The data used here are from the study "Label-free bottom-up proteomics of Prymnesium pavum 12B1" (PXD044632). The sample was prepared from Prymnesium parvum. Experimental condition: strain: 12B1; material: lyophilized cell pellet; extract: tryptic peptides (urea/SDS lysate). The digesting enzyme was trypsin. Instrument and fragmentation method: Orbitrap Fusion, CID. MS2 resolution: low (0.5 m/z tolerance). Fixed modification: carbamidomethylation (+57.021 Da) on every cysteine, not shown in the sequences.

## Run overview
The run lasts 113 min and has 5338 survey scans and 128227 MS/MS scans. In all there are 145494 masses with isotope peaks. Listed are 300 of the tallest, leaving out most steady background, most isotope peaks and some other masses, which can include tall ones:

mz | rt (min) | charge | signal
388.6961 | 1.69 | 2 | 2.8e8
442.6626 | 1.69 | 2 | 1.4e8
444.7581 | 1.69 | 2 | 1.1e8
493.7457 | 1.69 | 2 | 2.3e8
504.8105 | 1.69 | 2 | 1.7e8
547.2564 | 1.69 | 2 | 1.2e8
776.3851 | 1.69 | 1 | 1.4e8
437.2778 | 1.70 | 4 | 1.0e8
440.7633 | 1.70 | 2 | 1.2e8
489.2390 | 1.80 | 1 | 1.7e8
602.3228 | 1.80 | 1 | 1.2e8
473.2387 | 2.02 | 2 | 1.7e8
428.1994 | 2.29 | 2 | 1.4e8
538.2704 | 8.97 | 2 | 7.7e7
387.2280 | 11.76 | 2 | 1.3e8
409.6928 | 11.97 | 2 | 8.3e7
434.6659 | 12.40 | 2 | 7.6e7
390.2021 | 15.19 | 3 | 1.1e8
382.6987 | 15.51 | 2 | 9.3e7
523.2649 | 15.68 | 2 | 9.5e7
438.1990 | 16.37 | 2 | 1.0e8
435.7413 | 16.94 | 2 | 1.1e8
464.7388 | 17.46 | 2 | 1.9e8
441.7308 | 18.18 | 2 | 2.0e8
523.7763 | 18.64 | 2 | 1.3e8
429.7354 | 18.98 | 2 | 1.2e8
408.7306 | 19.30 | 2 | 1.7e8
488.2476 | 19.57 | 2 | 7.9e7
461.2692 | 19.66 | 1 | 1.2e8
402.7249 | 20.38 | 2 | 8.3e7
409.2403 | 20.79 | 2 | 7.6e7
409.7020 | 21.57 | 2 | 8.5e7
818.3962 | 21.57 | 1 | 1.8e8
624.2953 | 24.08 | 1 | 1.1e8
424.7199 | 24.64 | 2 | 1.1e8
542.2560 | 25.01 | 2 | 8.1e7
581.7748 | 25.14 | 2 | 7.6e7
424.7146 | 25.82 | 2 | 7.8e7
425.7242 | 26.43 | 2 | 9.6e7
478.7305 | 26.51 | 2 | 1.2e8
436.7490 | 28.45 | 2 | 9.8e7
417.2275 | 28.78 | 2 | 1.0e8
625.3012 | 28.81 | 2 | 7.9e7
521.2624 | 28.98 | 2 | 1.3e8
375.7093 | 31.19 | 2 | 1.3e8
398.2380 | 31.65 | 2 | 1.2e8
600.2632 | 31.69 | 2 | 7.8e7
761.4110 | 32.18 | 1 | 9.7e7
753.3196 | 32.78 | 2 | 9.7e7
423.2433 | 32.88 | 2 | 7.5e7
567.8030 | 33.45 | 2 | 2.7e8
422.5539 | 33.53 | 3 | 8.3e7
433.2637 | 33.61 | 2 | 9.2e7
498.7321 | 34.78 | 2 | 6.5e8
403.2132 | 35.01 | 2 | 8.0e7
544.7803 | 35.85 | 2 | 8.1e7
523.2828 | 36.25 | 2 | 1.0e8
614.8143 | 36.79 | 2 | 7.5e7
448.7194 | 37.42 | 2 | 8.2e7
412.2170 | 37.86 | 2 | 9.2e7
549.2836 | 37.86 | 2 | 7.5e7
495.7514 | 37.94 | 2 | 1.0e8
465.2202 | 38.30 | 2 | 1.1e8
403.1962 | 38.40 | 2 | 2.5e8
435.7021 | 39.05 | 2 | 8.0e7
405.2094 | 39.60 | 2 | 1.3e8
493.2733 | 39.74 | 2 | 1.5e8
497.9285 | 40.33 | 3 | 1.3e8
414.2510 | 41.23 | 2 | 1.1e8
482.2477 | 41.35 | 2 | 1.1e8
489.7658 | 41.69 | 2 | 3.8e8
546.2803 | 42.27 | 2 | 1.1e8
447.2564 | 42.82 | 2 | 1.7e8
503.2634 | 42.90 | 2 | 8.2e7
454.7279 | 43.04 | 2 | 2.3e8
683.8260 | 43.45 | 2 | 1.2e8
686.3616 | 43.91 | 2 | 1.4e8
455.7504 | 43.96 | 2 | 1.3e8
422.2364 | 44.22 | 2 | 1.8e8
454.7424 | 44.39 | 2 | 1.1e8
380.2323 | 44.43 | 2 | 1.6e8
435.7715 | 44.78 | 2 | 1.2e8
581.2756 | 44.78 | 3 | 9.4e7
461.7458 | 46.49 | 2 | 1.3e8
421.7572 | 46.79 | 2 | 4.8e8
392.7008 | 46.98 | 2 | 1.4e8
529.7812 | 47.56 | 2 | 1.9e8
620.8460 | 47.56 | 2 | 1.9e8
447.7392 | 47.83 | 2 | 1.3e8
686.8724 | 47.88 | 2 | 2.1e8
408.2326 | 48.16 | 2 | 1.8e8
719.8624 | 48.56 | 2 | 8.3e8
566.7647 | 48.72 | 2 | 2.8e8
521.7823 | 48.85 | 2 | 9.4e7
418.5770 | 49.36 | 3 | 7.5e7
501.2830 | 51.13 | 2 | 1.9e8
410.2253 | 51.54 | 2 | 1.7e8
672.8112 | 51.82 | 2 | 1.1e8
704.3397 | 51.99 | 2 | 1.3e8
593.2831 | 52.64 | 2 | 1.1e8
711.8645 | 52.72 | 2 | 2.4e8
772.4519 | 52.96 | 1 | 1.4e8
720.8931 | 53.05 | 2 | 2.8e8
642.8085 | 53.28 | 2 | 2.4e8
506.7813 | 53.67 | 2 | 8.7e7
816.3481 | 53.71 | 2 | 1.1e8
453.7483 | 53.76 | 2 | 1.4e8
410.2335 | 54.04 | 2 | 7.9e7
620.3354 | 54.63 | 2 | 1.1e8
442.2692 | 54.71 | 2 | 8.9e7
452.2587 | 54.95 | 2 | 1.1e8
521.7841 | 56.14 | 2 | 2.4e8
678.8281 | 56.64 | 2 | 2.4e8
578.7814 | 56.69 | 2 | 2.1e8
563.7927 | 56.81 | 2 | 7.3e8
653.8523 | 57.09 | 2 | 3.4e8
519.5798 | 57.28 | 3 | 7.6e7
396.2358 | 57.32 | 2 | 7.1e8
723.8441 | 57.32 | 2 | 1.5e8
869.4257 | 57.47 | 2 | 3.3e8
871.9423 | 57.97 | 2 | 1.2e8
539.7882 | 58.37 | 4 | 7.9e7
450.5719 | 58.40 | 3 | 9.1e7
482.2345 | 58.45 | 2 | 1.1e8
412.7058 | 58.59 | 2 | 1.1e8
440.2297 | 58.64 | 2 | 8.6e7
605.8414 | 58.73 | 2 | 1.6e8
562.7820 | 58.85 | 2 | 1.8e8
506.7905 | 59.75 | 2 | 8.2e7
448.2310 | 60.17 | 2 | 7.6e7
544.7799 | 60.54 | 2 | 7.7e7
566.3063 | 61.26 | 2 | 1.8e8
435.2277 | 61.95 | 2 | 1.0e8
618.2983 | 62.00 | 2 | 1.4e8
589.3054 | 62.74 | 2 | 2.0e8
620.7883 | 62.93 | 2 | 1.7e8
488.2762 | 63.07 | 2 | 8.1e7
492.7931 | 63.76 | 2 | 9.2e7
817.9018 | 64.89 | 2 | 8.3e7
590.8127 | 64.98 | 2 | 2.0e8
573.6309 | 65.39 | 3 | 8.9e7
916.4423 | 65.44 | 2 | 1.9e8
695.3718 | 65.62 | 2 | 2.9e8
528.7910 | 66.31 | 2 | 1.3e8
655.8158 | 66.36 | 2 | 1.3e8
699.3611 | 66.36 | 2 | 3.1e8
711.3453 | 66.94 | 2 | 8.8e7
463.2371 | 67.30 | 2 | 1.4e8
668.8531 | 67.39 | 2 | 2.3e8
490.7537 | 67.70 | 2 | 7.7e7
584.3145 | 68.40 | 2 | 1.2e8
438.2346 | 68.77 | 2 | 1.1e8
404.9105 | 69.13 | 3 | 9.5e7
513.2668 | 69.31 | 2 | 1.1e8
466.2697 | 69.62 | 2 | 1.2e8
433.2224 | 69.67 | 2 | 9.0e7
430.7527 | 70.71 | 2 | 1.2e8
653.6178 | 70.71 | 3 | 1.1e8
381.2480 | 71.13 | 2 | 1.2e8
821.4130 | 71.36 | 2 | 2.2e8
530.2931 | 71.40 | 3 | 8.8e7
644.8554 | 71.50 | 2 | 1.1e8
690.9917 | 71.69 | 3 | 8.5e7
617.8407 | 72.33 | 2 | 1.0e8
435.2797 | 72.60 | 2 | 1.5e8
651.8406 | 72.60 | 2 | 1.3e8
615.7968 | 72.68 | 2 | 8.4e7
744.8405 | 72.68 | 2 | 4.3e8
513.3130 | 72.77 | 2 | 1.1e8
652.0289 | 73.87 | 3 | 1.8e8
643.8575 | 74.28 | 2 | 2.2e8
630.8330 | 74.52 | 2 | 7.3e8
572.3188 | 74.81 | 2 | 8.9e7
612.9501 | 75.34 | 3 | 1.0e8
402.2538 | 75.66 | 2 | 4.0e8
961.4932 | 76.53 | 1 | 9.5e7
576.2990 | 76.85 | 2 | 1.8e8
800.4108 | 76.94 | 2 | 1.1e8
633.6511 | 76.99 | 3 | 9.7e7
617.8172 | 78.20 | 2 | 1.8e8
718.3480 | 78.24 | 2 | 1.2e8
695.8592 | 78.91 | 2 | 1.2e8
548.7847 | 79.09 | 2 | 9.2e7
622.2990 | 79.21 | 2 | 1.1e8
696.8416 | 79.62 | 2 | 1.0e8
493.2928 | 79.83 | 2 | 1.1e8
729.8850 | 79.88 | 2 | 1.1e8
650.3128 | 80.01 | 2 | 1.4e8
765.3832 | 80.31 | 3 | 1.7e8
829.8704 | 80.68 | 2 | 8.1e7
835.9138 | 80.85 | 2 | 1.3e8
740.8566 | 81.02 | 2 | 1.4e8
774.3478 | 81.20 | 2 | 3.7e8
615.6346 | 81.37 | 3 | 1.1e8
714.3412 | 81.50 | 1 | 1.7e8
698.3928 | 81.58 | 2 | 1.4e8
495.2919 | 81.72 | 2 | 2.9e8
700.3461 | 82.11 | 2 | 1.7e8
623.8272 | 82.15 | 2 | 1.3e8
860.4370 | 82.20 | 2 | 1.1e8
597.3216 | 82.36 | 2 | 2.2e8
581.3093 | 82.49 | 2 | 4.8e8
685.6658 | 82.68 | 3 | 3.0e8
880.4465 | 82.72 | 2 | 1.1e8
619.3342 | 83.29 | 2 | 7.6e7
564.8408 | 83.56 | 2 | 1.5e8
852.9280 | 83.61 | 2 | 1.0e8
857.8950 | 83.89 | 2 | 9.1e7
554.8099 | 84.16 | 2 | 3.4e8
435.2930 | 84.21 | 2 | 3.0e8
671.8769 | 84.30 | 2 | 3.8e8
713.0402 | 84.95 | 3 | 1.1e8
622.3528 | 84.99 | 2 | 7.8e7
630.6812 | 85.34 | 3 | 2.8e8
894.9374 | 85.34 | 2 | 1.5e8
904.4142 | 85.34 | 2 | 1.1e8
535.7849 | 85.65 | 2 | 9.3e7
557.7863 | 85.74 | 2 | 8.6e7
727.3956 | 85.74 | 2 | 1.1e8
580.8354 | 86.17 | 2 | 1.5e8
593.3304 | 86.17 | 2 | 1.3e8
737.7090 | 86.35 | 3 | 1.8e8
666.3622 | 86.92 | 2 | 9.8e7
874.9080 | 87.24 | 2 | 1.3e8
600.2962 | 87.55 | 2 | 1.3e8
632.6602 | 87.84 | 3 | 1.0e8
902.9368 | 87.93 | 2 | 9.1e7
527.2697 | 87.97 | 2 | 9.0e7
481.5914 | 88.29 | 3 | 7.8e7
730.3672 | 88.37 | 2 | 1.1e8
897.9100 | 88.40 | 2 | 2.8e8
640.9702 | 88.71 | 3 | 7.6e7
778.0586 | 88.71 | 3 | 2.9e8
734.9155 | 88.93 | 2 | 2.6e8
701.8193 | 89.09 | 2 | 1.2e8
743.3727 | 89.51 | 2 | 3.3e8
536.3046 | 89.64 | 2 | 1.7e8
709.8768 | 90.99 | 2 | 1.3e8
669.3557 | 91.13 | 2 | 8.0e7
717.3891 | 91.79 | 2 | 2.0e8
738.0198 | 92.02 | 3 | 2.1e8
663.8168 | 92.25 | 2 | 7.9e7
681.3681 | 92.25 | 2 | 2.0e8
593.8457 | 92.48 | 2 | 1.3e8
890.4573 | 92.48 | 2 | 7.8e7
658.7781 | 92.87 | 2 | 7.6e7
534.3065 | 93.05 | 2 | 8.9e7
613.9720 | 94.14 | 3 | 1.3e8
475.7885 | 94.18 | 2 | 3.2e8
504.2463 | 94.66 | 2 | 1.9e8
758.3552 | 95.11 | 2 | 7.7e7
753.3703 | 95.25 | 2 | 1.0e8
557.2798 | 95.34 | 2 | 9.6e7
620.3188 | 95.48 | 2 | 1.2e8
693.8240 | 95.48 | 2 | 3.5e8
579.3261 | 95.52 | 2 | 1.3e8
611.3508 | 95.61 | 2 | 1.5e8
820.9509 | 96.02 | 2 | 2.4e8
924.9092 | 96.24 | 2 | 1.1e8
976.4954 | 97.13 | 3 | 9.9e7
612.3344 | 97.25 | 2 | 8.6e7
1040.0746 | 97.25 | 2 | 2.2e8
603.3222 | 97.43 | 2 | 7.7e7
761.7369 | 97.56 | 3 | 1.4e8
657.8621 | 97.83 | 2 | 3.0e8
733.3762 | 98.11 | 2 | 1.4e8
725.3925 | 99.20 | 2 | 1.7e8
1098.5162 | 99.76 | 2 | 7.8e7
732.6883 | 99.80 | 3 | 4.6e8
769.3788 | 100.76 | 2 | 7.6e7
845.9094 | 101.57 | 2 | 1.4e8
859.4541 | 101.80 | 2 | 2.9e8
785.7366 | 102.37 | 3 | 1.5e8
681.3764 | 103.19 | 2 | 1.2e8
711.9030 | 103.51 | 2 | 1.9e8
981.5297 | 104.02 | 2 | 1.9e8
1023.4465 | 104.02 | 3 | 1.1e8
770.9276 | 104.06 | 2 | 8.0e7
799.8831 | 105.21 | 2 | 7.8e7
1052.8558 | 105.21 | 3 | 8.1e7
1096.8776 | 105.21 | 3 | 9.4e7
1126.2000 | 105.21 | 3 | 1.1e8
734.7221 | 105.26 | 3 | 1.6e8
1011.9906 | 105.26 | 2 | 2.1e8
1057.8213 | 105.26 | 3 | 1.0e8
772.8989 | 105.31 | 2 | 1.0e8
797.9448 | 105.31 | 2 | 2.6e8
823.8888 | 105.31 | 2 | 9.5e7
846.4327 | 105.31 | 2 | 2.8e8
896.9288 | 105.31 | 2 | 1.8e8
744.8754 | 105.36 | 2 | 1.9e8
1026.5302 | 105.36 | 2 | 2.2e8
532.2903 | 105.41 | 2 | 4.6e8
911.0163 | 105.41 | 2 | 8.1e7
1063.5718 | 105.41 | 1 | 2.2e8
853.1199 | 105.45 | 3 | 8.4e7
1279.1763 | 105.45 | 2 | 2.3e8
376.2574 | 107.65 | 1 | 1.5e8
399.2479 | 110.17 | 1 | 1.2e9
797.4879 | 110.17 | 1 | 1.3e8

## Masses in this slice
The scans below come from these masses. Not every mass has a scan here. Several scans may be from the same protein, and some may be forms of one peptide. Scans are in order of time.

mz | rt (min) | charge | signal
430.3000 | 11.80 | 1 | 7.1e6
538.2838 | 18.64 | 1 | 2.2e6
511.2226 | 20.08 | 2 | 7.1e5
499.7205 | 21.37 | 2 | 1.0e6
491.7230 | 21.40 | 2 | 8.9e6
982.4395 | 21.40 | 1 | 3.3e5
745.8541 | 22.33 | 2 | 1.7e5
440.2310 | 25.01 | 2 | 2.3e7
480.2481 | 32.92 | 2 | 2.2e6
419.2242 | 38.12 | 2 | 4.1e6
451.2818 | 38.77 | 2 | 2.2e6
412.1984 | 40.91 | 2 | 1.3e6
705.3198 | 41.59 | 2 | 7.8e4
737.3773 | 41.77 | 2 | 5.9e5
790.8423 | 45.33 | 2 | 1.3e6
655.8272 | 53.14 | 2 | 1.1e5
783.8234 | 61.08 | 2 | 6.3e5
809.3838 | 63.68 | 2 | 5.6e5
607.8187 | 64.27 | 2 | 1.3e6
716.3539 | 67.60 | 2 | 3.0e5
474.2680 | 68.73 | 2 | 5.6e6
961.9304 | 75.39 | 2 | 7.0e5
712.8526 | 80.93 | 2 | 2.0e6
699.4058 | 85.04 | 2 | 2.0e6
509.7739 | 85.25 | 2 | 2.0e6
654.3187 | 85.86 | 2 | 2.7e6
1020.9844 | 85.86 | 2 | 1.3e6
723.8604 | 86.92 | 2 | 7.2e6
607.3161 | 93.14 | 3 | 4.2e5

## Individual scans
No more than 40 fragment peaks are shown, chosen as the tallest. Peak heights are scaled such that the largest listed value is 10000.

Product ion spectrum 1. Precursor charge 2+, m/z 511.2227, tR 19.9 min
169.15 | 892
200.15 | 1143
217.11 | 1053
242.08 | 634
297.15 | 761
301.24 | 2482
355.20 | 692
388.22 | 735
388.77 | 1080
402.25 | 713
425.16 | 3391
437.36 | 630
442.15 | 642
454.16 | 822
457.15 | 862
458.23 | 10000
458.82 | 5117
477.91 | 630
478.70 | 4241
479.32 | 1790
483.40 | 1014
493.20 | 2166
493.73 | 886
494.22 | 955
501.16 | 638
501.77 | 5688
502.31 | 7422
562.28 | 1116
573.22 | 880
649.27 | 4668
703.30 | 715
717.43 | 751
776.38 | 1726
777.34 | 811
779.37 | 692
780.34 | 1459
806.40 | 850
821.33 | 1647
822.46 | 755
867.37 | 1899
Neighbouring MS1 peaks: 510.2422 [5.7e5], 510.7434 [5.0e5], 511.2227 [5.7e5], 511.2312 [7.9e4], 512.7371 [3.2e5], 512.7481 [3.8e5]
Ranking:
* GPSMSCTPGK, 99%
Identified fragments: {"b3": 242.08, "y3": 301.24, "b4-H2O": 355.20, "y4": 402.25, "y8-H2O++": 425.16, "b5-H2O": 442.15, "precursor-H2O++": 502.31, "y5": 562.28, "y6": 649.27, "b7-H2O": 703.30, "y7": 780.34, "y8": 867.37}

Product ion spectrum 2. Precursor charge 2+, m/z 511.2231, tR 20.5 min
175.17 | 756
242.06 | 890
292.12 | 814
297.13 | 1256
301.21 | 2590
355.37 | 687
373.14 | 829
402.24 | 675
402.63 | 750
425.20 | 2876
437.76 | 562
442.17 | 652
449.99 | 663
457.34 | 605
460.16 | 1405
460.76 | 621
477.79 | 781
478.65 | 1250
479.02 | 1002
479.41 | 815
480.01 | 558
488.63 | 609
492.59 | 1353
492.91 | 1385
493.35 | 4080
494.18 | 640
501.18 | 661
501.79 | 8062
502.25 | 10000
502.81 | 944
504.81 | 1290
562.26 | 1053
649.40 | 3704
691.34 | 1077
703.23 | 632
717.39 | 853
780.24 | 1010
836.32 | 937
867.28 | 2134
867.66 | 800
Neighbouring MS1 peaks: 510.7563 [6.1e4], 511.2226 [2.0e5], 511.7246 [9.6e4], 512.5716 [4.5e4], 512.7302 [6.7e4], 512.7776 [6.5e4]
Same precursor as scan 1. Recurring here: that scan's b3, y3, y4, y5, y6, y7 and y8.
Ranking:
* GPSMSCTPGK, 99%
Identified fragments: {"b3": 242.06, "y3": 301.21, "b4": 373.14, "y4": 402.24, "y8-H2O++": 425.20, "b5-H2O": 442.17, "b5": 460.16, "precursor-H2O++": 502.25, "y5": 562.26, "y6": 649.40, "b7-H2O": 703.23, "y7": 780.24, "y8": 867.28}

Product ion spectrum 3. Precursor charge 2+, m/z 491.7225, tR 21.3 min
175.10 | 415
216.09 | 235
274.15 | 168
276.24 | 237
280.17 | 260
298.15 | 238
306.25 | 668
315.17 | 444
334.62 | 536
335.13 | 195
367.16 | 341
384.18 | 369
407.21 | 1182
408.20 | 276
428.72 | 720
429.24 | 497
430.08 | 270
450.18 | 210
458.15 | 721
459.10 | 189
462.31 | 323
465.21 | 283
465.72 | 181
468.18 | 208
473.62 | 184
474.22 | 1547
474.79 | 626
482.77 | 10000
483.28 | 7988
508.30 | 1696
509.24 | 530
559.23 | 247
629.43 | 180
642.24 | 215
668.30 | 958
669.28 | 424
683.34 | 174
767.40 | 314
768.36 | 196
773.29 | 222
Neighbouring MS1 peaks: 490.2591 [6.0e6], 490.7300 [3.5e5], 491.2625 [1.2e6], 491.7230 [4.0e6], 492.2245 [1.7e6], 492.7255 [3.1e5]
Ranking:
* QSVCTTMR, 99%
Identified fragments: {"y1": 175.10, "b2": 216.09, "b3-NH3": 298.15, "y2": 306.25, "b3": 315.17, "y5++": 334.62, "y6++": 384.18, "y3": 407.21, "y3 13C": 408.20, "b4-NH3": 458.15, "b4-NH3 13C": 459.10, "precursor-H2O++": 482.77, "y4": 508.30, "y4 13C": 509.24, "b5-NH3": 559.23, "y5": 668.30, "y5 13C": 669.28, "y6": 767.40, "y6 13C": 768.36}

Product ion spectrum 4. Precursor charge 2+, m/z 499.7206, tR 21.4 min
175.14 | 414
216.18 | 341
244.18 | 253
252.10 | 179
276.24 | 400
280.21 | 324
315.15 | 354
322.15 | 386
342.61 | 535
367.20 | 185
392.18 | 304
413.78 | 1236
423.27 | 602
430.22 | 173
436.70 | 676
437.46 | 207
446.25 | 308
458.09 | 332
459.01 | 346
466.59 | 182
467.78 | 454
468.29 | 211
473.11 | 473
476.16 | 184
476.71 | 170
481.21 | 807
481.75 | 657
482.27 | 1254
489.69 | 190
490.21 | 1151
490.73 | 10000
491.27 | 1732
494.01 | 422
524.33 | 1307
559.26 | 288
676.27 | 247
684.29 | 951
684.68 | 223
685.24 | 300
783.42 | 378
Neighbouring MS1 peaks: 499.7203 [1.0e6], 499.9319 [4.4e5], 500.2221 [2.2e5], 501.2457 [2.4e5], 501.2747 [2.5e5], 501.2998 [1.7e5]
Against scan 3, the neutral mass is about 16.00 Da heavier. Shared peaks include that scan's b2, b3 and y1. Shifted by that mass: scan 3's y2 to 322.15, y3 to 423.27, y4 to 524.33, y5 to 684.29, y6 to 783.42.
Ranking:
* QSVCTTM[+15.9949]R, 99%
Identified fragments: {"y1": 175.14, "b2": 216.18, "b3": 315.15, "y2": 322.15, "y6++": 392.18, "y3": 423.27, "precursor-H2O++": 490.73, "y4": 524.33, "b5-NH3": 559.26, "y5": 684.29, "y6": 783.42}

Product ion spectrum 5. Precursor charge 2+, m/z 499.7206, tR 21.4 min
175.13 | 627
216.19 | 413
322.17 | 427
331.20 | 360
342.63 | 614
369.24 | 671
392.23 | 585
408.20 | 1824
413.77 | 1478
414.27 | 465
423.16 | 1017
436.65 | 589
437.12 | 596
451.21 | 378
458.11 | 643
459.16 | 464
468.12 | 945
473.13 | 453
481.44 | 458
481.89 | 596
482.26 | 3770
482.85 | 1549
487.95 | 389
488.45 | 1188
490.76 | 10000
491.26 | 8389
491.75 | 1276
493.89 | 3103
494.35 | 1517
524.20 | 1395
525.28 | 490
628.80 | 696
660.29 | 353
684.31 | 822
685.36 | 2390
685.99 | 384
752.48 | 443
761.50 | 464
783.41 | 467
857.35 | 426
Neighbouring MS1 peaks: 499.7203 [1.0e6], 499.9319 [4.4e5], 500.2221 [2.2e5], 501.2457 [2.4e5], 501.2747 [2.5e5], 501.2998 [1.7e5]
Same precursor as scan 4 and at about the same time. The peaks in common include that scan's b2, y1, y2, y3, y4, y5, y6 and y6++.
Ranking:
* QSVCTTM[+15.9949]R, 99%
Identified fragments: {"y1": 175.13, "b2": 216.19, "y2": 322.17, "y5++": 342.63, "y6++": 392.23, "y3": 423.16, "b4-NH3": 458.11, "precursor-H2O++": 490.76, "y4": 524.20, "y4 13C": 525.28, "b6-NH3": 660.29, "y5": 684.31, "y6": 783.41}

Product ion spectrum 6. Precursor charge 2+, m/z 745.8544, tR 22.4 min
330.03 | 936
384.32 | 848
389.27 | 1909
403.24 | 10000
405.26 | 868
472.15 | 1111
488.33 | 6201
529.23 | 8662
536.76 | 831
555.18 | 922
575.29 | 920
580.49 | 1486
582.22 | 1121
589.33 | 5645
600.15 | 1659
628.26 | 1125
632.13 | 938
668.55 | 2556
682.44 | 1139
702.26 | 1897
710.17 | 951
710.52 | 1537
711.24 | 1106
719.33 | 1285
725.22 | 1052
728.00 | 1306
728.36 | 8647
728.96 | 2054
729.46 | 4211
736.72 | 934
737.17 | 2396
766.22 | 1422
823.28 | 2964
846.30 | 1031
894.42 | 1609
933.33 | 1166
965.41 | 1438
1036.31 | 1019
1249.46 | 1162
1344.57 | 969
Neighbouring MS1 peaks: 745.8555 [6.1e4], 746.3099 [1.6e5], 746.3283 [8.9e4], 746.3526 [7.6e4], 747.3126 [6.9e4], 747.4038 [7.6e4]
Ranking:
* LQAAAAAAGSSSDQDK, 99%
Identified fragments: {"b4": 384.32, "y8-H2O++": 403.24, "y5-NH3": 575.29, "b8": 668.55, "b9": 725.22, "precursor-H2O++": 736.72, "y7": 766.22, "y8": 823.28, "y9": 894.42, "y10": 965.41, "y11": 1036.31, "y14": 1249.46, "b15": 1344.57}

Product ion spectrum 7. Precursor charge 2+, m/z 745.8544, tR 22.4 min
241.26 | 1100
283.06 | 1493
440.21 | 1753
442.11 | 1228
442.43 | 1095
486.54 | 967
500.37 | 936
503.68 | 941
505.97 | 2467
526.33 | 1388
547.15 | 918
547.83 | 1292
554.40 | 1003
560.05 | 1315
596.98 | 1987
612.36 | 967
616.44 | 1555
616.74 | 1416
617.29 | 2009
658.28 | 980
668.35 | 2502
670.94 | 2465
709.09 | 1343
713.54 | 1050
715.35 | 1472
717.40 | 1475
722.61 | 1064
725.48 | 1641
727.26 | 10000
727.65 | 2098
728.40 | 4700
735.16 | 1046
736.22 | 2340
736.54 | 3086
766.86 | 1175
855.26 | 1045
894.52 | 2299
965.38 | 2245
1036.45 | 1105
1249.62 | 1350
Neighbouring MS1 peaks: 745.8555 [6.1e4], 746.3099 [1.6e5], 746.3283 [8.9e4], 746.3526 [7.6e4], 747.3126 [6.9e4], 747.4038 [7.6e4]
Same precursor as scan 6 and at about the same time. Recurring here: scan 6's b8, b9, y9, y10, y11 and y14.
Ranking:
* LQAAAAAAGSSSDQDK, 90%
Identified fragments: {"b6": 526.33, "y12++": 554.40, "b8": 668.35, "b9": 725.48, "precursor-H2O++": 736.54, "y9": 894.52, "y10": 965.38, "y11": 1036.45, "y14": 1249.62}

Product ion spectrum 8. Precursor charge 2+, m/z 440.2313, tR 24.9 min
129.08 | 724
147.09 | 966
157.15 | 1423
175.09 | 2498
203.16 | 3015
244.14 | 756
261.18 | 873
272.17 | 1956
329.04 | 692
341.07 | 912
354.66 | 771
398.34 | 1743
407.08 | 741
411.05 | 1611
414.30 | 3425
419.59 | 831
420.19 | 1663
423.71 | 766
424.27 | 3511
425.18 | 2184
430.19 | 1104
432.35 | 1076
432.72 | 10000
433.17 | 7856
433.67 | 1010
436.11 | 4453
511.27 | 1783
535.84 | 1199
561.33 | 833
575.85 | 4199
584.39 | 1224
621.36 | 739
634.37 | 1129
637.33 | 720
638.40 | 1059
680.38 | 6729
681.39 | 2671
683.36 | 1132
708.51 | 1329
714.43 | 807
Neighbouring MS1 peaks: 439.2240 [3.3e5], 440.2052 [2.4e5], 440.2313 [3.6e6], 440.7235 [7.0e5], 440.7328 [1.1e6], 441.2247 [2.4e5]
Ranking: none found

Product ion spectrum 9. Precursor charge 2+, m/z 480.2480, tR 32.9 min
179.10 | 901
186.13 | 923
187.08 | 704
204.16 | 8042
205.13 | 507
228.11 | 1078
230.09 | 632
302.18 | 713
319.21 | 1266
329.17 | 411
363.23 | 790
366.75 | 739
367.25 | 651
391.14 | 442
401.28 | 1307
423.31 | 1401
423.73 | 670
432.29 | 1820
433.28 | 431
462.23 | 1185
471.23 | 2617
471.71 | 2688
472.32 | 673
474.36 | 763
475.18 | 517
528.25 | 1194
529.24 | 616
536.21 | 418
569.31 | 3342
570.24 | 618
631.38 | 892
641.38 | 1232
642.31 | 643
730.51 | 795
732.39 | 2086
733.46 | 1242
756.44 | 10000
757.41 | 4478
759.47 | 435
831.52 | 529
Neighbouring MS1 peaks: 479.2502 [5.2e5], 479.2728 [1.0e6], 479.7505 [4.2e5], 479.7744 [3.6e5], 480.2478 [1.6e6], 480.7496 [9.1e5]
Ranking:
* GGLYHIDGK, 99%
Identified fragments: {"y2-H2O": 186.13, "y2": 204.16, "b3": 228.11, "y3-NH3": 302.18, "y3": 319.21, "a4": 363.23, "y6++": 366.75, "b4": 391.14, "y7++": 423.31, "y4": 432.29, "y4 13C": 433.28, "precursor-H2O++": 471.23, "b5": 528.25, "y5": 569.31, "y5 13C": 570.24, "b6": 641.38, "b6 13C": 642.31, "y6": 732.39, "y6 13C": 733.46, "b7": 756.44, "b7 13C": 757.41}

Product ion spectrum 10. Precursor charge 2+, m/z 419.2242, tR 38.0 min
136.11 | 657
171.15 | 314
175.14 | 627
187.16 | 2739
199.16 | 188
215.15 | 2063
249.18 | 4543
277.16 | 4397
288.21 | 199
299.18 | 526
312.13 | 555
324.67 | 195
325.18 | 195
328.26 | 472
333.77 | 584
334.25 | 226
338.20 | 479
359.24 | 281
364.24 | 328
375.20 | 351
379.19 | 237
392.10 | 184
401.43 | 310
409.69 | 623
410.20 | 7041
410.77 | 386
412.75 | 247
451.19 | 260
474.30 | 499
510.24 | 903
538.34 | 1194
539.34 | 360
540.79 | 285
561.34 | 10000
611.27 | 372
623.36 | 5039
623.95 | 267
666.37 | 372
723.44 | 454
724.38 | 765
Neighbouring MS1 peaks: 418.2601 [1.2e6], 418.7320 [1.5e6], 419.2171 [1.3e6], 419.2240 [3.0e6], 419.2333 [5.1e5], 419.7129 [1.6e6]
Ranking:
* LYSDAIR, 95%
Identified fragments: {"imm Y": 136.11, "y1": 175.14, "a2": 249.18, "b2": 277.16, "y2": 288.21, "y3": 359.24, "b3": 364.24, "precursor-H2O++": 410.20, "y4": 474.30, "y5": 561.34, "y6": 724.38}

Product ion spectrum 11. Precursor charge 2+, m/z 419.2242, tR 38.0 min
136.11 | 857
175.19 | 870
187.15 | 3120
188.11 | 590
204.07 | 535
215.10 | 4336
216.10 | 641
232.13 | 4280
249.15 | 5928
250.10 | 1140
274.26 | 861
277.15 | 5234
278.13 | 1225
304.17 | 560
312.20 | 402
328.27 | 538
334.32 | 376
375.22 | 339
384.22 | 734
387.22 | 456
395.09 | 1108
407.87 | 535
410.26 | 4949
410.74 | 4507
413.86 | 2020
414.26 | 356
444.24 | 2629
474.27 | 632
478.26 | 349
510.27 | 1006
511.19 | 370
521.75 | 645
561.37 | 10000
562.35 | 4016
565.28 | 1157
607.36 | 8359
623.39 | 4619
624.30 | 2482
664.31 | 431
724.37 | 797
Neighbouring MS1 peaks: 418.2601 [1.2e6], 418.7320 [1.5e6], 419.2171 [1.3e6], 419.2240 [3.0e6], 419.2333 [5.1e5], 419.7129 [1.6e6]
The same precursor as scan 10 and at about the same time. The peaks in common include that scan's b2, y1, y4, y5 and y6.
Ranking:
* LYSDAIR, 70%
* LTFTAER, 10%
Identified fragments for the first candidate: {"imm Y": 136.11, "y1": 175.19, "a2": 249.15, "b2": 277.15, "precursor-H2O++": 410.26, "y4": 474.27, "y5": 561.37, "y5 13C": 562.35, "y6": 724.37}

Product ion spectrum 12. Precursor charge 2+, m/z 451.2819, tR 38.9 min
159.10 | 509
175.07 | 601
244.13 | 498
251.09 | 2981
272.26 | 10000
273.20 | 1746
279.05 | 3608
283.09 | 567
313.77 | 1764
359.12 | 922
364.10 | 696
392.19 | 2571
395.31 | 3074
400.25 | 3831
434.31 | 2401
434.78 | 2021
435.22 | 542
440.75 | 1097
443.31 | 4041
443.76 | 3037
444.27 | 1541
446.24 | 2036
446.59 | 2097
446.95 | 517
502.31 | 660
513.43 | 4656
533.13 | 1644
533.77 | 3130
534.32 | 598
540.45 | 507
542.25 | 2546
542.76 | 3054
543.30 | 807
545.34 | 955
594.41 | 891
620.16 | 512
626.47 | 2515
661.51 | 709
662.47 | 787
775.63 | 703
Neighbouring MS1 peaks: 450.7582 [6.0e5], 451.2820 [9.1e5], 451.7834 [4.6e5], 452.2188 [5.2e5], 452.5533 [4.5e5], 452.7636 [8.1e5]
Ranking: unassigned

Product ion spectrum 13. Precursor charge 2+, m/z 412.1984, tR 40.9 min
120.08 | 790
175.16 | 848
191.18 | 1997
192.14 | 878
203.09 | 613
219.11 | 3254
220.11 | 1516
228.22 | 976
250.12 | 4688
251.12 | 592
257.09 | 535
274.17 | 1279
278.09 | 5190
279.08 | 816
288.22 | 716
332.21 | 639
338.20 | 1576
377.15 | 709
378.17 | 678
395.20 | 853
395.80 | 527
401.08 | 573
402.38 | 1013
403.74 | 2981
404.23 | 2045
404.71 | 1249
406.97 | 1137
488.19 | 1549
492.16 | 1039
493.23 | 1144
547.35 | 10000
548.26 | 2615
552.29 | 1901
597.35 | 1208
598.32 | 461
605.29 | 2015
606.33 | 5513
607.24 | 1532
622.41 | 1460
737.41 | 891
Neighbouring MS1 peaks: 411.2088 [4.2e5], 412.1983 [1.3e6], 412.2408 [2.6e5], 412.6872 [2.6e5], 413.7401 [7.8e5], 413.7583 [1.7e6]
Ranking: no confident match

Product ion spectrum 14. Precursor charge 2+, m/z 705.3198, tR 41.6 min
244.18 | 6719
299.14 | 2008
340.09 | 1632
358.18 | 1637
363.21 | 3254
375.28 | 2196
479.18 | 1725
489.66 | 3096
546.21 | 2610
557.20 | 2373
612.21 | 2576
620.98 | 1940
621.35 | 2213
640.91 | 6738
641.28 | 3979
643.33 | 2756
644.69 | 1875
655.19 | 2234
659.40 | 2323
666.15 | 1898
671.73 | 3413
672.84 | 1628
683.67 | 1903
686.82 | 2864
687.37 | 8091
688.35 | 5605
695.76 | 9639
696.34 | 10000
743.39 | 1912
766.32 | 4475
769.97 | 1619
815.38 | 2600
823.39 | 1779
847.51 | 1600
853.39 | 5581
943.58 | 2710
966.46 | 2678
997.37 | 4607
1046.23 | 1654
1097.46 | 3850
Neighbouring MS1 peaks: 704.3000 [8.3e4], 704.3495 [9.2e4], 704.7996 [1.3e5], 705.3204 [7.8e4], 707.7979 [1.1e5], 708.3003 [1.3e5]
Ranking: no peptide assigned

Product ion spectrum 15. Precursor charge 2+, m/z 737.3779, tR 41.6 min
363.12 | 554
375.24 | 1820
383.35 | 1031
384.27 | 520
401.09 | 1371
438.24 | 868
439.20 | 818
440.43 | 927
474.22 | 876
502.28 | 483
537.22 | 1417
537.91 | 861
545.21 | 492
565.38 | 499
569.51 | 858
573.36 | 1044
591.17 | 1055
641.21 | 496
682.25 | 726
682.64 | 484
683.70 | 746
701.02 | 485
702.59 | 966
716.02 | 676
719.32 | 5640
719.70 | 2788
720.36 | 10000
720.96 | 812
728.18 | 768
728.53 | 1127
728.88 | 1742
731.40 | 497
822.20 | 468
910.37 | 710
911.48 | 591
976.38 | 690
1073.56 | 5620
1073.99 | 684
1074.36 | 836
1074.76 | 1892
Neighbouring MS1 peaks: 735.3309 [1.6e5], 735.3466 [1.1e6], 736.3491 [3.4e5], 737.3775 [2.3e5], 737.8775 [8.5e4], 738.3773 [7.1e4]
Ranking:
* VATEPASSSVAVAER, 99%
Identified fragments: {"y3": 375.24, "b4": 401.09, "y4": 474.22, "y11++": 537.22, "y5": 545.21, "precursor-H2O++": 728.53, "y7": 731.40, "y10": 976.38, "y11": 1073.56}

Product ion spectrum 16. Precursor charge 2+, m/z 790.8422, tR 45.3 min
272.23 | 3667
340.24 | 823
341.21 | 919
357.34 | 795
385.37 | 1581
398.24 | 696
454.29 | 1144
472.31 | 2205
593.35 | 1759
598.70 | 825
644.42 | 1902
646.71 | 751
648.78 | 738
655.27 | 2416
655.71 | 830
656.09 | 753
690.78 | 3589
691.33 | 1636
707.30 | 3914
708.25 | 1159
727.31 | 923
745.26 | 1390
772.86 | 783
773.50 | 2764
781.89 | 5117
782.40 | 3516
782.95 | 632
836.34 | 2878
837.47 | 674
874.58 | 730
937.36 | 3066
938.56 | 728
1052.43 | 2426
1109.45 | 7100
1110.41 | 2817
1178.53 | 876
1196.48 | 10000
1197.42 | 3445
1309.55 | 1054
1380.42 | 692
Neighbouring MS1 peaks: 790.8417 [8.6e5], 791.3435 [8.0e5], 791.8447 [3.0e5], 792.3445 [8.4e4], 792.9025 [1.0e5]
Ranking:
* SLALSGDTENCEER, 99%
Identified fragments: {"b3": 272.23, "a4": 357.34, "b4": 385.37, "b5-H2O": 454.29, "b5": 472.31, "y4": 593.35, "y10++": 598.70, "b7": 644.42, "y11++": 655.27, "y12++": 690.78, "y5": 707.30, "y5 13C": 708.25, "b8-H2O": 727.31, "b8": 745.26, "precursor-H2O++": 781.89, "y6": 836.34, "y6 13C": 837.47, "b9": 874.58, "y7": 937.36, "y8": 1052.43, "y9": 1109.45, "y9 13C": 1110.41, "y10-H2O": 1178.53, "y10": 1196.48, "y10 13C": 1197.42, "y11": 1309.55}

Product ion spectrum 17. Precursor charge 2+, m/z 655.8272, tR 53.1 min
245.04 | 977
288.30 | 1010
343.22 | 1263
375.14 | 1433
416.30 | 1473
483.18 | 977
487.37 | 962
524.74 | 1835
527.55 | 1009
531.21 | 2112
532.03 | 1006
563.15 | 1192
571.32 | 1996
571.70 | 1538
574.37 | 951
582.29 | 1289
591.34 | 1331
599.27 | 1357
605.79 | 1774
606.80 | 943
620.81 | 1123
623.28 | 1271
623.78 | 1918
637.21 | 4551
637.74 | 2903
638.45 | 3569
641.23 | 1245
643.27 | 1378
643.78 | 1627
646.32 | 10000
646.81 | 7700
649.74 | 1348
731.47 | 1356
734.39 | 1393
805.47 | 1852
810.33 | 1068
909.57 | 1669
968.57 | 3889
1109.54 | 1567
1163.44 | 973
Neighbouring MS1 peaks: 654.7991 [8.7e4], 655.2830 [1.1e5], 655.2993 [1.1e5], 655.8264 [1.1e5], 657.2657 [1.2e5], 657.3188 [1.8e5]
Ranking:
* TLQYACSAGAIR, 99%
Identified fragments: {"y2": 288.30, "b3": 343.22, "y4": 416.30, "y5": 487.37, "y6": 574.37, "precursor-H2O++": 646.81, "y7": 734.39, "y8": 805.47, "y9": 968.57}

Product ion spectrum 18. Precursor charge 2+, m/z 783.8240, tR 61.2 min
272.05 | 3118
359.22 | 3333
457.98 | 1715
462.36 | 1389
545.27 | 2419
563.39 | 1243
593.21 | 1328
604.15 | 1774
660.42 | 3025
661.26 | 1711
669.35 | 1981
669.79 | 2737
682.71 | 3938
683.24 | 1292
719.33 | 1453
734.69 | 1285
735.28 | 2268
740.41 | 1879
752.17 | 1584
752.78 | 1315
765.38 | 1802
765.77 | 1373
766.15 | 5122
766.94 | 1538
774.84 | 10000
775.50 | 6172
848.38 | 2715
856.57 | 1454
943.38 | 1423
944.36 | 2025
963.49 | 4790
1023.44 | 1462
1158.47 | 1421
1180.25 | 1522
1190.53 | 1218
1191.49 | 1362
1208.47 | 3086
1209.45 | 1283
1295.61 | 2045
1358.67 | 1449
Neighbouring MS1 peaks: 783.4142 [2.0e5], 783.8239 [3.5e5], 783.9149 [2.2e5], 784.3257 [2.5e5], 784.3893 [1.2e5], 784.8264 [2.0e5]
Ranking:
* TTSDAQDGMDWSPR, 99%
Identified fragments: {"y2": 272.05, "y3": 359.22, "y4": 545.27, "b6": 604.15, "y5": 660.42, "y5 13C": 661.26, "y12++": 682.71, "b7": 719.33, "precursor-H2O++": 774.84, "y7": 848.38, "y8": 963.49, "b11-H2O": 1190.53, "b11-NH3": 1191.49, "b11": 1208.47, "b11 13C": 1209.45, "b12": 1295.61}

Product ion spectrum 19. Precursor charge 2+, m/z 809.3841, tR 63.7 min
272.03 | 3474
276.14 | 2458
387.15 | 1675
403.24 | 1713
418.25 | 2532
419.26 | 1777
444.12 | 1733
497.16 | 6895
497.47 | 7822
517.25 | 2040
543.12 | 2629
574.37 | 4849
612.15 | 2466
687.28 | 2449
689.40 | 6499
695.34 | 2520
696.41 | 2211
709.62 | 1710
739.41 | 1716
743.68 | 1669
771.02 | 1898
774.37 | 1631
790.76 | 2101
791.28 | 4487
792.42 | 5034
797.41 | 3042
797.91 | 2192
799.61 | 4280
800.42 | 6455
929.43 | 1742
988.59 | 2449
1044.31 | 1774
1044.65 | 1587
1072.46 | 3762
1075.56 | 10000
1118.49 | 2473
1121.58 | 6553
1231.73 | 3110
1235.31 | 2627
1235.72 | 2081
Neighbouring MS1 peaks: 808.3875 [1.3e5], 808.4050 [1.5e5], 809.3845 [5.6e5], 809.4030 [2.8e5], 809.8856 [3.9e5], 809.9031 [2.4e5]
Ranking: no peptide assigned

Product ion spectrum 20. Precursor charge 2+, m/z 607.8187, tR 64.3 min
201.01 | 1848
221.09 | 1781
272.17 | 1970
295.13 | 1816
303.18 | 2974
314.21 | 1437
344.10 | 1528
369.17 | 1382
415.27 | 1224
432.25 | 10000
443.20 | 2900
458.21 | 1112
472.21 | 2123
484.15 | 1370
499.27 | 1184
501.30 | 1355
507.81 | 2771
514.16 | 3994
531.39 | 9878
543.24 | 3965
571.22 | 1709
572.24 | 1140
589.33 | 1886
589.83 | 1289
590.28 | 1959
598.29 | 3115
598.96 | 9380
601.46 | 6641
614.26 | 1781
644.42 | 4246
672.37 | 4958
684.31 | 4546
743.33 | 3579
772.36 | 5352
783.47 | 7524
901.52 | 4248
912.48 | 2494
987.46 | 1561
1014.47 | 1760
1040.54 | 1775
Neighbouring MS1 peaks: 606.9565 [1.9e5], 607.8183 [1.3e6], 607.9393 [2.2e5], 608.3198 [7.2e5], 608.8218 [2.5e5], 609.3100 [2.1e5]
Ranking:
* AEIEQIVEQR, 99%
Identified fragments: {"b2": 201.01, "y2": 303.18, "b3": 314.21, "a4": 415.27, "y3": 432.25, "b4": 443.20, "y8++": 507.81, "y4": 531.39, "b5": 571.22, "precursor-H2O++": 598.96, "y5": 644.42, "b6": 684.31, "y6": 772.36, "b7": 783.47, "y7": 901.52, "b8": 912.48, "y8": 1014.47, "b9": 1040.54}

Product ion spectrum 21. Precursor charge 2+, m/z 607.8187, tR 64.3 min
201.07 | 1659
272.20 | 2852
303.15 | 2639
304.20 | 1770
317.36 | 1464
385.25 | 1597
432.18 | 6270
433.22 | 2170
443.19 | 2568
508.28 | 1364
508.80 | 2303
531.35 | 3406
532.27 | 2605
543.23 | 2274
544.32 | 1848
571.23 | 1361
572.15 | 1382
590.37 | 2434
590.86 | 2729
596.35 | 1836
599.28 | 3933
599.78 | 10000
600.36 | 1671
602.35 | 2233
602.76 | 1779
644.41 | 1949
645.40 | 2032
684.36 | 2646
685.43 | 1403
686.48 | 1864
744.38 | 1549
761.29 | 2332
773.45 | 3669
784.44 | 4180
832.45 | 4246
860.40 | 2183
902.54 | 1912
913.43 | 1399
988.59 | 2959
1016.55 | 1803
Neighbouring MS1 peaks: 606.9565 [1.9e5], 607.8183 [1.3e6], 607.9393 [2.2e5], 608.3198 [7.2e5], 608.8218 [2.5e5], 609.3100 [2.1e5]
Same precursor as scan 20 and at about the same time. Shared peaks include that scan's b2, b4, b5, b6, y2, y3, y4 and y5.
Ranking:
* AEIEQIVEQR, 99%
Identified fragments: {"b2": 201.07, "y2": 303.15, "y3": 432.18, "y3 13C": 433.22, "b4": 443.19, "y4": 531.35, "a5": 543.23, "b5": 571.23, "precursor-H2O++": 599.28, "precursor-NH3++": 599.78, "y5": 644.41, "b6": 684.36, "b6 13C": 685.43}

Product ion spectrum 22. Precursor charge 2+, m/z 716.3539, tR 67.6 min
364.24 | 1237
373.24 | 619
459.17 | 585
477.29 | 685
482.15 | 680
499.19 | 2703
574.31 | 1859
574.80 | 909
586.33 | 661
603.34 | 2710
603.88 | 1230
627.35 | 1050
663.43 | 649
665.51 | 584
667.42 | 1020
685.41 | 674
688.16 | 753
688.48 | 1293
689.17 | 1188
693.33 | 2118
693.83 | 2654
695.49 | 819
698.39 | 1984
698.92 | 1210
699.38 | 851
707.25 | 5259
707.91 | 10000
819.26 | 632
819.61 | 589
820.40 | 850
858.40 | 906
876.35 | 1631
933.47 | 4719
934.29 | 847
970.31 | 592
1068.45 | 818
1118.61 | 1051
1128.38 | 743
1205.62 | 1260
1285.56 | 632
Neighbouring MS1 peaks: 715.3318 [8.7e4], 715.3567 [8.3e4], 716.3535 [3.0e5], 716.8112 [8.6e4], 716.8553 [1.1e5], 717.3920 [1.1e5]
Ranking:
* LISNAGGMNPLGCK, 99%
Identified fragments: {"y3": 364.24, "y4-H2O": 459.17, "y4": 477.29, "b5-NH3": 482.15, "b5": 499.19, "y5": 574.31, "y12++": 603.34, "y6": 688.48, "precursor-H2O++": 707.25, "y7": 819.26, "b9": 858.40, "y8": 876.35, "y9": 933.47, "y9 13C": 934.29, "b11": 1068.45, "y11": 1118.61, "y12": 1205.62, "b13": 1285.56}

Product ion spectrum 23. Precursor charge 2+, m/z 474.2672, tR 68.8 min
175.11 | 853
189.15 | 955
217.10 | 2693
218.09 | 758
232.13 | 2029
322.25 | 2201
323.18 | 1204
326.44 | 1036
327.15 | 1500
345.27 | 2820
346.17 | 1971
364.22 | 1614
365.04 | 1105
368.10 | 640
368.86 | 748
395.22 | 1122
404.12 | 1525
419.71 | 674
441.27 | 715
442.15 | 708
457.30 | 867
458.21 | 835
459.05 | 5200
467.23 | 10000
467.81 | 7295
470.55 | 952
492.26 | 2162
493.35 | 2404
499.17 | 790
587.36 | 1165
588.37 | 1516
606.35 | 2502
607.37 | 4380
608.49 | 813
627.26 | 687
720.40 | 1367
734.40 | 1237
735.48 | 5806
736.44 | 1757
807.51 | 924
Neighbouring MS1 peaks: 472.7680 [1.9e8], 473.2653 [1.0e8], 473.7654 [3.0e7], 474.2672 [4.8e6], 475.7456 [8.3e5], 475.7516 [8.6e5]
Ranking: unassigned

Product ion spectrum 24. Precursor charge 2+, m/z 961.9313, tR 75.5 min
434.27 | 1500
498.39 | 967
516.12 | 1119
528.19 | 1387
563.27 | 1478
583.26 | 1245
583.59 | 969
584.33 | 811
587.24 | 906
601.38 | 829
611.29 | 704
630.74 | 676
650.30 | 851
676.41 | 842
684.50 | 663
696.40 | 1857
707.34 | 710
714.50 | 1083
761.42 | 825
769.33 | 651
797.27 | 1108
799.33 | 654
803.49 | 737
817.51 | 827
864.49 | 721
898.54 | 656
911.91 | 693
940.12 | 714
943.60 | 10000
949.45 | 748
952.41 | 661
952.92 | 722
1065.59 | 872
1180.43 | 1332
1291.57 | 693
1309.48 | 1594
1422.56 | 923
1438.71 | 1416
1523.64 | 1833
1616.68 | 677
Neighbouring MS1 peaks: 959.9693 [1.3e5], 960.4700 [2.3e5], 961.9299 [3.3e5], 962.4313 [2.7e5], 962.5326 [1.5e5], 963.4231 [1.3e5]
Ranking:
* ASQITLEDDSNVDDLCK, 90%
Identified fragments: {"y5": 650.30, "precursor-H2O++": 952.92, "y9": 1065.59, "y10": 1180.43, "y11-H2O": 1291.57, "y11": 1309.48, "y12": 1422.56, "y13": 1523.64, "b15": 1616.68}

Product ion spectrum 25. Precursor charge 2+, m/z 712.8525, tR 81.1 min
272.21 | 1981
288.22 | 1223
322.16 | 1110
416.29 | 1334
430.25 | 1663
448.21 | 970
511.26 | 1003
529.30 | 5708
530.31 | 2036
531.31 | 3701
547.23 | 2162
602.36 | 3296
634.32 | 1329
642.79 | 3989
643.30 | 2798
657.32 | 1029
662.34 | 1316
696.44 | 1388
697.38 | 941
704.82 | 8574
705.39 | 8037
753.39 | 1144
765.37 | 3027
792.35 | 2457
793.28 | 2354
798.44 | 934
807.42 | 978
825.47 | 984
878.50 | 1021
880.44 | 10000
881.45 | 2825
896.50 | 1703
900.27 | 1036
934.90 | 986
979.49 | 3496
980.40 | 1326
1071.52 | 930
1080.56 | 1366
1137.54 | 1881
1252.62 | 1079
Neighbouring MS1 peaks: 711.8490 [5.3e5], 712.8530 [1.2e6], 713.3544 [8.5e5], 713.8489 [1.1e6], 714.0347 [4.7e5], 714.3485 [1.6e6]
Ranking: no peptide assigned

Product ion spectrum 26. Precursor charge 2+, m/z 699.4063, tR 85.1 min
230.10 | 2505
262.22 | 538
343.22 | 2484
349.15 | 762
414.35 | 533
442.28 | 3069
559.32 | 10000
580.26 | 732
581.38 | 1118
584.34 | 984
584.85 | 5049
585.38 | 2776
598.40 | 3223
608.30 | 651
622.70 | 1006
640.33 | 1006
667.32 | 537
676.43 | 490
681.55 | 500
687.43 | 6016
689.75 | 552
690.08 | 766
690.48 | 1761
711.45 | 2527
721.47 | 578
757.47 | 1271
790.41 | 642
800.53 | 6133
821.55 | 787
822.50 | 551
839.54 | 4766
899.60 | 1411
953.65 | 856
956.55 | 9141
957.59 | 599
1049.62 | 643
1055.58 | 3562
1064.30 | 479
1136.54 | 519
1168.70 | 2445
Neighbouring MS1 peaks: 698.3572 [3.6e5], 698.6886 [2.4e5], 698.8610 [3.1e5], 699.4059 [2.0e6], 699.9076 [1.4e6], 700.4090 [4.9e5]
Ranking:
* TQLVGVLQPLSSR, 99%
Identified fragments: {"b2": 230.10, "y2": 262.22, "b3": 343.22, "y3": 349.15, "a4": 414.35, "b4": 442.28, "y5": 559.32, "b6-H2O": 580.26, "b6-NH3": 581.38, "y11++": 584.85, "b6": 598.40, "y6": 687.43, "precursor-H2O++": 690.48, "b7": 711.45, "y7": 800.53, "b8-H2O": 821.55, "b8": 839.54, "y8": 899.60, "y9": 956.55, "y9 13C": 957.59, "b10": 1049.62, "y10": 1055.58, "b11": 1136.54, "y11": 1168.70}

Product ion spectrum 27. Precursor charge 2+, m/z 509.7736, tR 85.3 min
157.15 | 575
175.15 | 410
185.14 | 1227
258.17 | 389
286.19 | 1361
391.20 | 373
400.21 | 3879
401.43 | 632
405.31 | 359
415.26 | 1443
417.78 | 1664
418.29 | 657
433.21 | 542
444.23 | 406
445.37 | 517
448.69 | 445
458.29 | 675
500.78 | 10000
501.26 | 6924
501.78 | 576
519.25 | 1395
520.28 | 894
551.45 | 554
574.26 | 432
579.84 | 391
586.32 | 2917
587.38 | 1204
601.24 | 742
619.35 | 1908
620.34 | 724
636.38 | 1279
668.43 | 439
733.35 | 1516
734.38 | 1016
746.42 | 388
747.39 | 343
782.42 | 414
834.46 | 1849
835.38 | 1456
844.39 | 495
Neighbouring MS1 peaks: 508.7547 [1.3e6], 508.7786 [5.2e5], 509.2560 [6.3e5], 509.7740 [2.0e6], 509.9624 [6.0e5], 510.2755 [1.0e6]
Ranking:
* ALTFWPQR, 99%
Identified fragments: {"y1": 175.15, "b2": 185.14, "a3": 258.17, "b3": 286.19, "y3": 400.21, "a4": 405.31, "b4-H2O": 415.26, "y6++": 417.78, "b4": 433.21, "precursor-H2O++": 500.78, "y4": 586.32, "y4 13C": 587.38, "b5-H2O": 601.24, "b5": 619.35, "b5 13C": 620.34, "y5": 733.35, "y6": 834.46, "b7": 844.39}

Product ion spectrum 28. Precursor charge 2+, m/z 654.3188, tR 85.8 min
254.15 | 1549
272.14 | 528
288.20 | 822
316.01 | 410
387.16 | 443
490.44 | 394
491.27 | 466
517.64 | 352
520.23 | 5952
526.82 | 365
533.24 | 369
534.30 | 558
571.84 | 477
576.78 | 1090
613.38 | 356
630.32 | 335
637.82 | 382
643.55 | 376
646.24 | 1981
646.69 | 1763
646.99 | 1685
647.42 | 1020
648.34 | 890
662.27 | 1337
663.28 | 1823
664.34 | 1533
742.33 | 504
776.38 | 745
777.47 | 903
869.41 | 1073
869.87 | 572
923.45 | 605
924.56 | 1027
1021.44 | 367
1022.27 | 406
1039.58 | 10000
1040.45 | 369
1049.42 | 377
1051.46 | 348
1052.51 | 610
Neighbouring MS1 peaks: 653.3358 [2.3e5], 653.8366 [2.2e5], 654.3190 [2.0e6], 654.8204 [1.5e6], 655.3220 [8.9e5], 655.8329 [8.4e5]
Ranking:
* WAQFIGDSDLR, 90%
Identified fragments: {"y2": 288.20, "y4": 490.44, "b4": 533.24, "b5": 646.24, "y6": 662.27}

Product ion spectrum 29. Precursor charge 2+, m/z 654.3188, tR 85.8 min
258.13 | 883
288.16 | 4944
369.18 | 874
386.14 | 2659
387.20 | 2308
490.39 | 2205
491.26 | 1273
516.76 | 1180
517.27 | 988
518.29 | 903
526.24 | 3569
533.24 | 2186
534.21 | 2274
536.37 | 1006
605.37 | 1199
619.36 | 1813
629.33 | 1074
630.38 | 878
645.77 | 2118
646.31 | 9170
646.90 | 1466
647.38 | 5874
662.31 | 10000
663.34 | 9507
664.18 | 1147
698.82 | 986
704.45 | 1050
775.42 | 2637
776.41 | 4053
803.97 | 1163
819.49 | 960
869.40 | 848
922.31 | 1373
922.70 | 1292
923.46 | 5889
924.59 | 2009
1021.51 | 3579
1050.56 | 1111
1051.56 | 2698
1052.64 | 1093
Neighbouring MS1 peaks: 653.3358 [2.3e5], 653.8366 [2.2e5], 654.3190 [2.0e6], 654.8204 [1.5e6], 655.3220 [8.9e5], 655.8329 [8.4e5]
Same precursor as scan 28 and at about the same time. Recurring here: that scan's b4, b5, y2, y4 and y6.
Ranking:
* WAQFIGDSDLR, 99%
Identified fragments: {"b2": 258.13, "y2": 288.16, "b3-NH3": 369.18, "b3": 386.14, "y4": 490.39, "y9++": 526.24, "b4": 533.24, "y5": 605.37, "b5-NH3": 629.33, "b5": 646.31, "y6": 662.31, "y7": 775.42, "y8": 922.31, "y9": 1050.56}

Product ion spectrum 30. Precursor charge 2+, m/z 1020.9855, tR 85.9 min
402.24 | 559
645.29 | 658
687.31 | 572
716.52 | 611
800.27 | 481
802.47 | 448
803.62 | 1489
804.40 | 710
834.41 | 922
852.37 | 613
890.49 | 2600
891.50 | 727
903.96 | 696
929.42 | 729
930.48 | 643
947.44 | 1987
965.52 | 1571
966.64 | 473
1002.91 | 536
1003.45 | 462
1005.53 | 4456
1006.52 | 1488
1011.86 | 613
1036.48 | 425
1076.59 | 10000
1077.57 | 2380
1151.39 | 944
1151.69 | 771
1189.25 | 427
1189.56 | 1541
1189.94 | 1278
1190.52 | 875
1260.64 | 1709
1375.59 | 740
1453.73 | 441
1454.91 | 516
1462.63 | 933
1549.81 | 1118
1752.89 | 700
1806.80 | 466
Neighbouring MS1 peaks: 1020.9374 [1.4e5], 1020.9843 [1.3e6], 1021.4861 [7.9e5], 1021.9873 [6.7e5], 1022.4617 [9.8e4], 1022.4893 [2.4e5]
Ranking:
* FSLGSSSDAIADSSANELAAK, 99%
Identified fragments: {"y4": 402.24, "y6": 645.29, "y7": 716.52, "y8": 803.62, "b9-H2O": 834.41, "b9": 852.37, "y9": 890.49, "y9 13C": 891.50, "y19++": 903.96, "b10-H2O or y20++": 947.44, "b10": 965.52, "b10 13C": 966.64, "y10": 1005.53, "y10 13C": 1006.52, "b11": 1036.48, "y11": 1076.59, "y11 13C": 1077.57, "b12": 1151.39, "y12": 1189.56, "y13": 1260.64, "y14": 1375.59, "y15": 1462.63, "y16": 1549.81, "b18": 1752.89}

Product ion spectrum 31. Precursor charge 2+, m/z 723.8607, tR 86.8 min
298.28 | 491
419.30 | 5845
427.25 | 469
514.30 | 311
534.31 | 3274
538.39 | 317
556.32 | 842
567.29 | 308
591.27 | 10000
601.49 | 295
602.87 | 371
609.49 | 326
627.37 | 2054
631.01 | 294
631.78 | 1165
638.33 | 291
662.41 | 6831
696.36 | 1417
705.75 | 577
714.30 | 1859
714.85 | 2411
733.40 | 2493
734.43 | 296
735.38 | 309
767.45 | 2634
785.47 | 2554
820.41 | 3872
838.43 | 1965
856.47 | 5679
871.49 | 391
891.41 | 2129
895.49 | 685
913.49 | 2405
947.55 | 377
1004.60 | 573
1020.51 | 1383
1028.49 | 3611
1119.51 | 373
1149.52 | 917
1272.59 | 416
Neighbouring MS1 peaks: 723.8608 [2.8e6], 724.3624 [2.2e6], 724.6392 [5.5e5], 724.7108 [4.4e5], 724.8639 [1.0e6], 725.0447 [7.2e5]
Ranking:
* ALLEEASAAGDPFR, 99%
Identified fragments: {"b3": 298.28, "y3": 419.30, "b4": 427.25, "y4": 534.31, "b5-H2O": 538.39, "b5": 556.32, "y5": 591.27, "b6-H2O": 609.49, "b6": 627.37, "y12++": 631.78, "y6": 662.41, "b7-H2O": 696.36, "b7": 714.30, "precursor-H2O++": 714.85, "y7": 733.40, "y7 13C": 734.43, "b8-H2O": 767.45, "b8": 785.47, "y8": 820.41, "b9-H2O": 838.43, "b9": 856.47, "y9": 891.41, "b10-H2O": 895.49, "b10": 913.49, "y10": 1020.51, "b11": 1028.49, "y11": 1149.52, "b13": 1272.59}

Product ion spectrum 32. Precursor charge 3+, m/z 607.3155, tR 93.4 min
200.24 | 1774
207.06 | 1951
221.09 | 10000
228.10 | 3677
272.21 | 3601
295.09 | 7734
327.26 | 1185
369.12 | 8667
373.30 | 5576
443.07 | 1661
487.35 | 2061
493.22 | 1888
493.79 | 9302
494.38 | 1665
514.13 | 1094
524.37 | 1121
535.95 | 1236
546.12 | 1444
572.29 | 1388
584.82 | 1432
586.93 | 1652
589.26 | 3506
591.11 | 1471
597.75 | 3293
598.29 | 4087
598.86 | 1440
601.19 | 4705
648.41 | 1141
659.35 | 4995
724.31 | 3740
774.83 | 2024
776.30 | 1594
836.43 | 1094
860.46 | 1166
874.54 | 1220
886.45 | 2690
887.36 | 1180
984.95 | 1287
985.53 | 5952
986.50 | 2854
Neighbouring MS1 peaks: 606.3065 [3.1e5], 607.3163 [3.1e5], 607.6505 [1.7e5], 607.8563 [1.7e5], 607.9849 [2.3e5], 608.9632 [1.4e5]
Ranking:
* FAQQAITNVAQQFTPR, 90%
Identified fragments: {"y2": 272.21, "y3": 373.30, "b9++": 487.35, "b5": 546.12, "y10-H2O++": 572.29, "b11++": 586.93, "y5": 648.41, "b6": 659.35, "b13++": 724.31, "b14++": 774.83, "y6": 776.30, "b8": 874.54}

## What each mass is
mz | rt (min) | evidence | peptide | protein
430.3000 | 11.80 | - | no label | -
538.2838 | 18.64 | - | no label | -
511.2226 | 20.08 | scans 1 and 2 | GPSMSCTPGK | Lysine 2,3-aminomutase (A0AB34IVN3)
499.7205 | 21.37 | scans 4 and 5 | QSVCTTM[+15.9949]R | Uncharacterized protein (A0AB34IB99)
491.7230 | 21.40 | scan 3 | QSVCTTMR | Uncharacterized protein (A0AB34IB99)
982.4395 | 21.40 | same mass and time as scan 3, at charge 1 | QSVCTTMR | Uncharacterized protein (A0AB34IB99)
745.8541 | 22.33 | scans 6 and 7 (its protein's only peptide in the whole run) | LQAAAAAAGSSSDQDK | Transmembrane protein (A0AB34JCW0) (rests on one peptide)
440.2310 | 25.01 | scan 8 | no label | -
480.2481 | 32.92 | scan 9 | GGLYHIDGK | Uncharacterized protein (A0AB34IB99)
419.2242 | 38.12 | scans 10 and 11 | LYSDAIR | Lysine 2,3-aminomutase (A0AB34IVN3)
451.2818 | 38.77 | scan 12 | no label | -
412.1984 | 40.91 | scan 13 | no label | -
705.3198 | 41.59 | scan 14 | no label | -
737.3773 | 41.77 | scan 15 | VATEPASSSVAVAER | ABM domain-containing protein (A0AB34IRT0)
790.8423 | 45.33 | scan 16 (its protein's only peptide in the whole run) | SLALSGDTENCEER | Uncharacterized protein (A0AB34JZX5) (rests on one peptide)
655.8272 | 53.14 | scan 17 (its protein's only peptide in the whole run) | TLQYACSAGAIR | Kinesin motor domain-containing protein (A0AB34IU80) (rests on one peptide)
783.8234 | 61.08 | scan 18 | TTSDAQDGMDWSPR | CDAN1-interacting nuclease 1 (A0AB34JLV7)
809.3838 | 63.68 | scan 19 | no label | -
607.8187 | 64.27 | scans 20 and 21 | AEIEQIVEQR | CDAN1-interacting nuclease 1 (A0AB34JLV7)
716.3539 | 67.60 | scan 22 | LISNAGGMNPLGCK | Terpene utilization protein AtuA (A0AB34JSS0)
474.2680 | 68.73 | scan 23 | no label | -
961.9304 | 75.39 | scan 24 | ASQITLEDDSNVDDLCK | CDAN1-interacting nuclease 1 (A0AB34JLV7)
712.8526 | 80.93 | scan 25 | no label | -
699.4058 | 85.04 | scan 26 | TQLVGVLQPLSSR | Uncharacterized protein (A0AB34IBP6)
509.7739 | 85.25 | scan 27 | ALTFWPQR | Lysine 2,3-aminomutase (A0AB34IVN3)
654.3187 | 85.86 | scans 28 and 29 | WAQFIGDSDLR | Lysine 2,3-aminomutase (A0AB34IVN3)
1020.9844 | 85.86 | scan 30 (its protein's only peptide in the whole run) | FSLGSSSDAIADSSANELAAK | RanBP2-type domain-containing protein (A0AB34J7M1) (rests on one peptide)
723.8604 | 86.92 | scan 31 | ALLEEASAAGDPFR | Lysine 2,3-aminomutase (A0AB34IVN3)
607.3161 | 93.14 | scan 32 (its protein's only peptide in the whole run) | FAQQAITNVAQQFTPR | Band 7 domain-containing protein (A0AB34J6G4) (rests on one peptide)

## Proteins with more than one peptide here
- Scans 1, 2, 10, 27, 28, 29 and 31: 5 peptides of Lysine 2,3-aminomutase (AB1Y20_007587, A0AB34IVN3). These scans cover residues 143-156, 217-227, 289-296, 409-415 and 426-435 of its 515 residues. Scan 11 may belong here too.
- Scans 3, 4, 5 and 9: 2 peptides of Uncharacterized protein (AB1Y20_017023, A0AB34IB99). These scans cover residues 148-155 and 185-193 of its 403 residues.
- Scans 18, 20, 21 and 24: 3 peptides of CDAN1-interacting nuclease 1 (AB1Y20_017871, A0AB34JLV7). These scans cover residues 19-35, 112-121 and 213-226 of its 329 residues.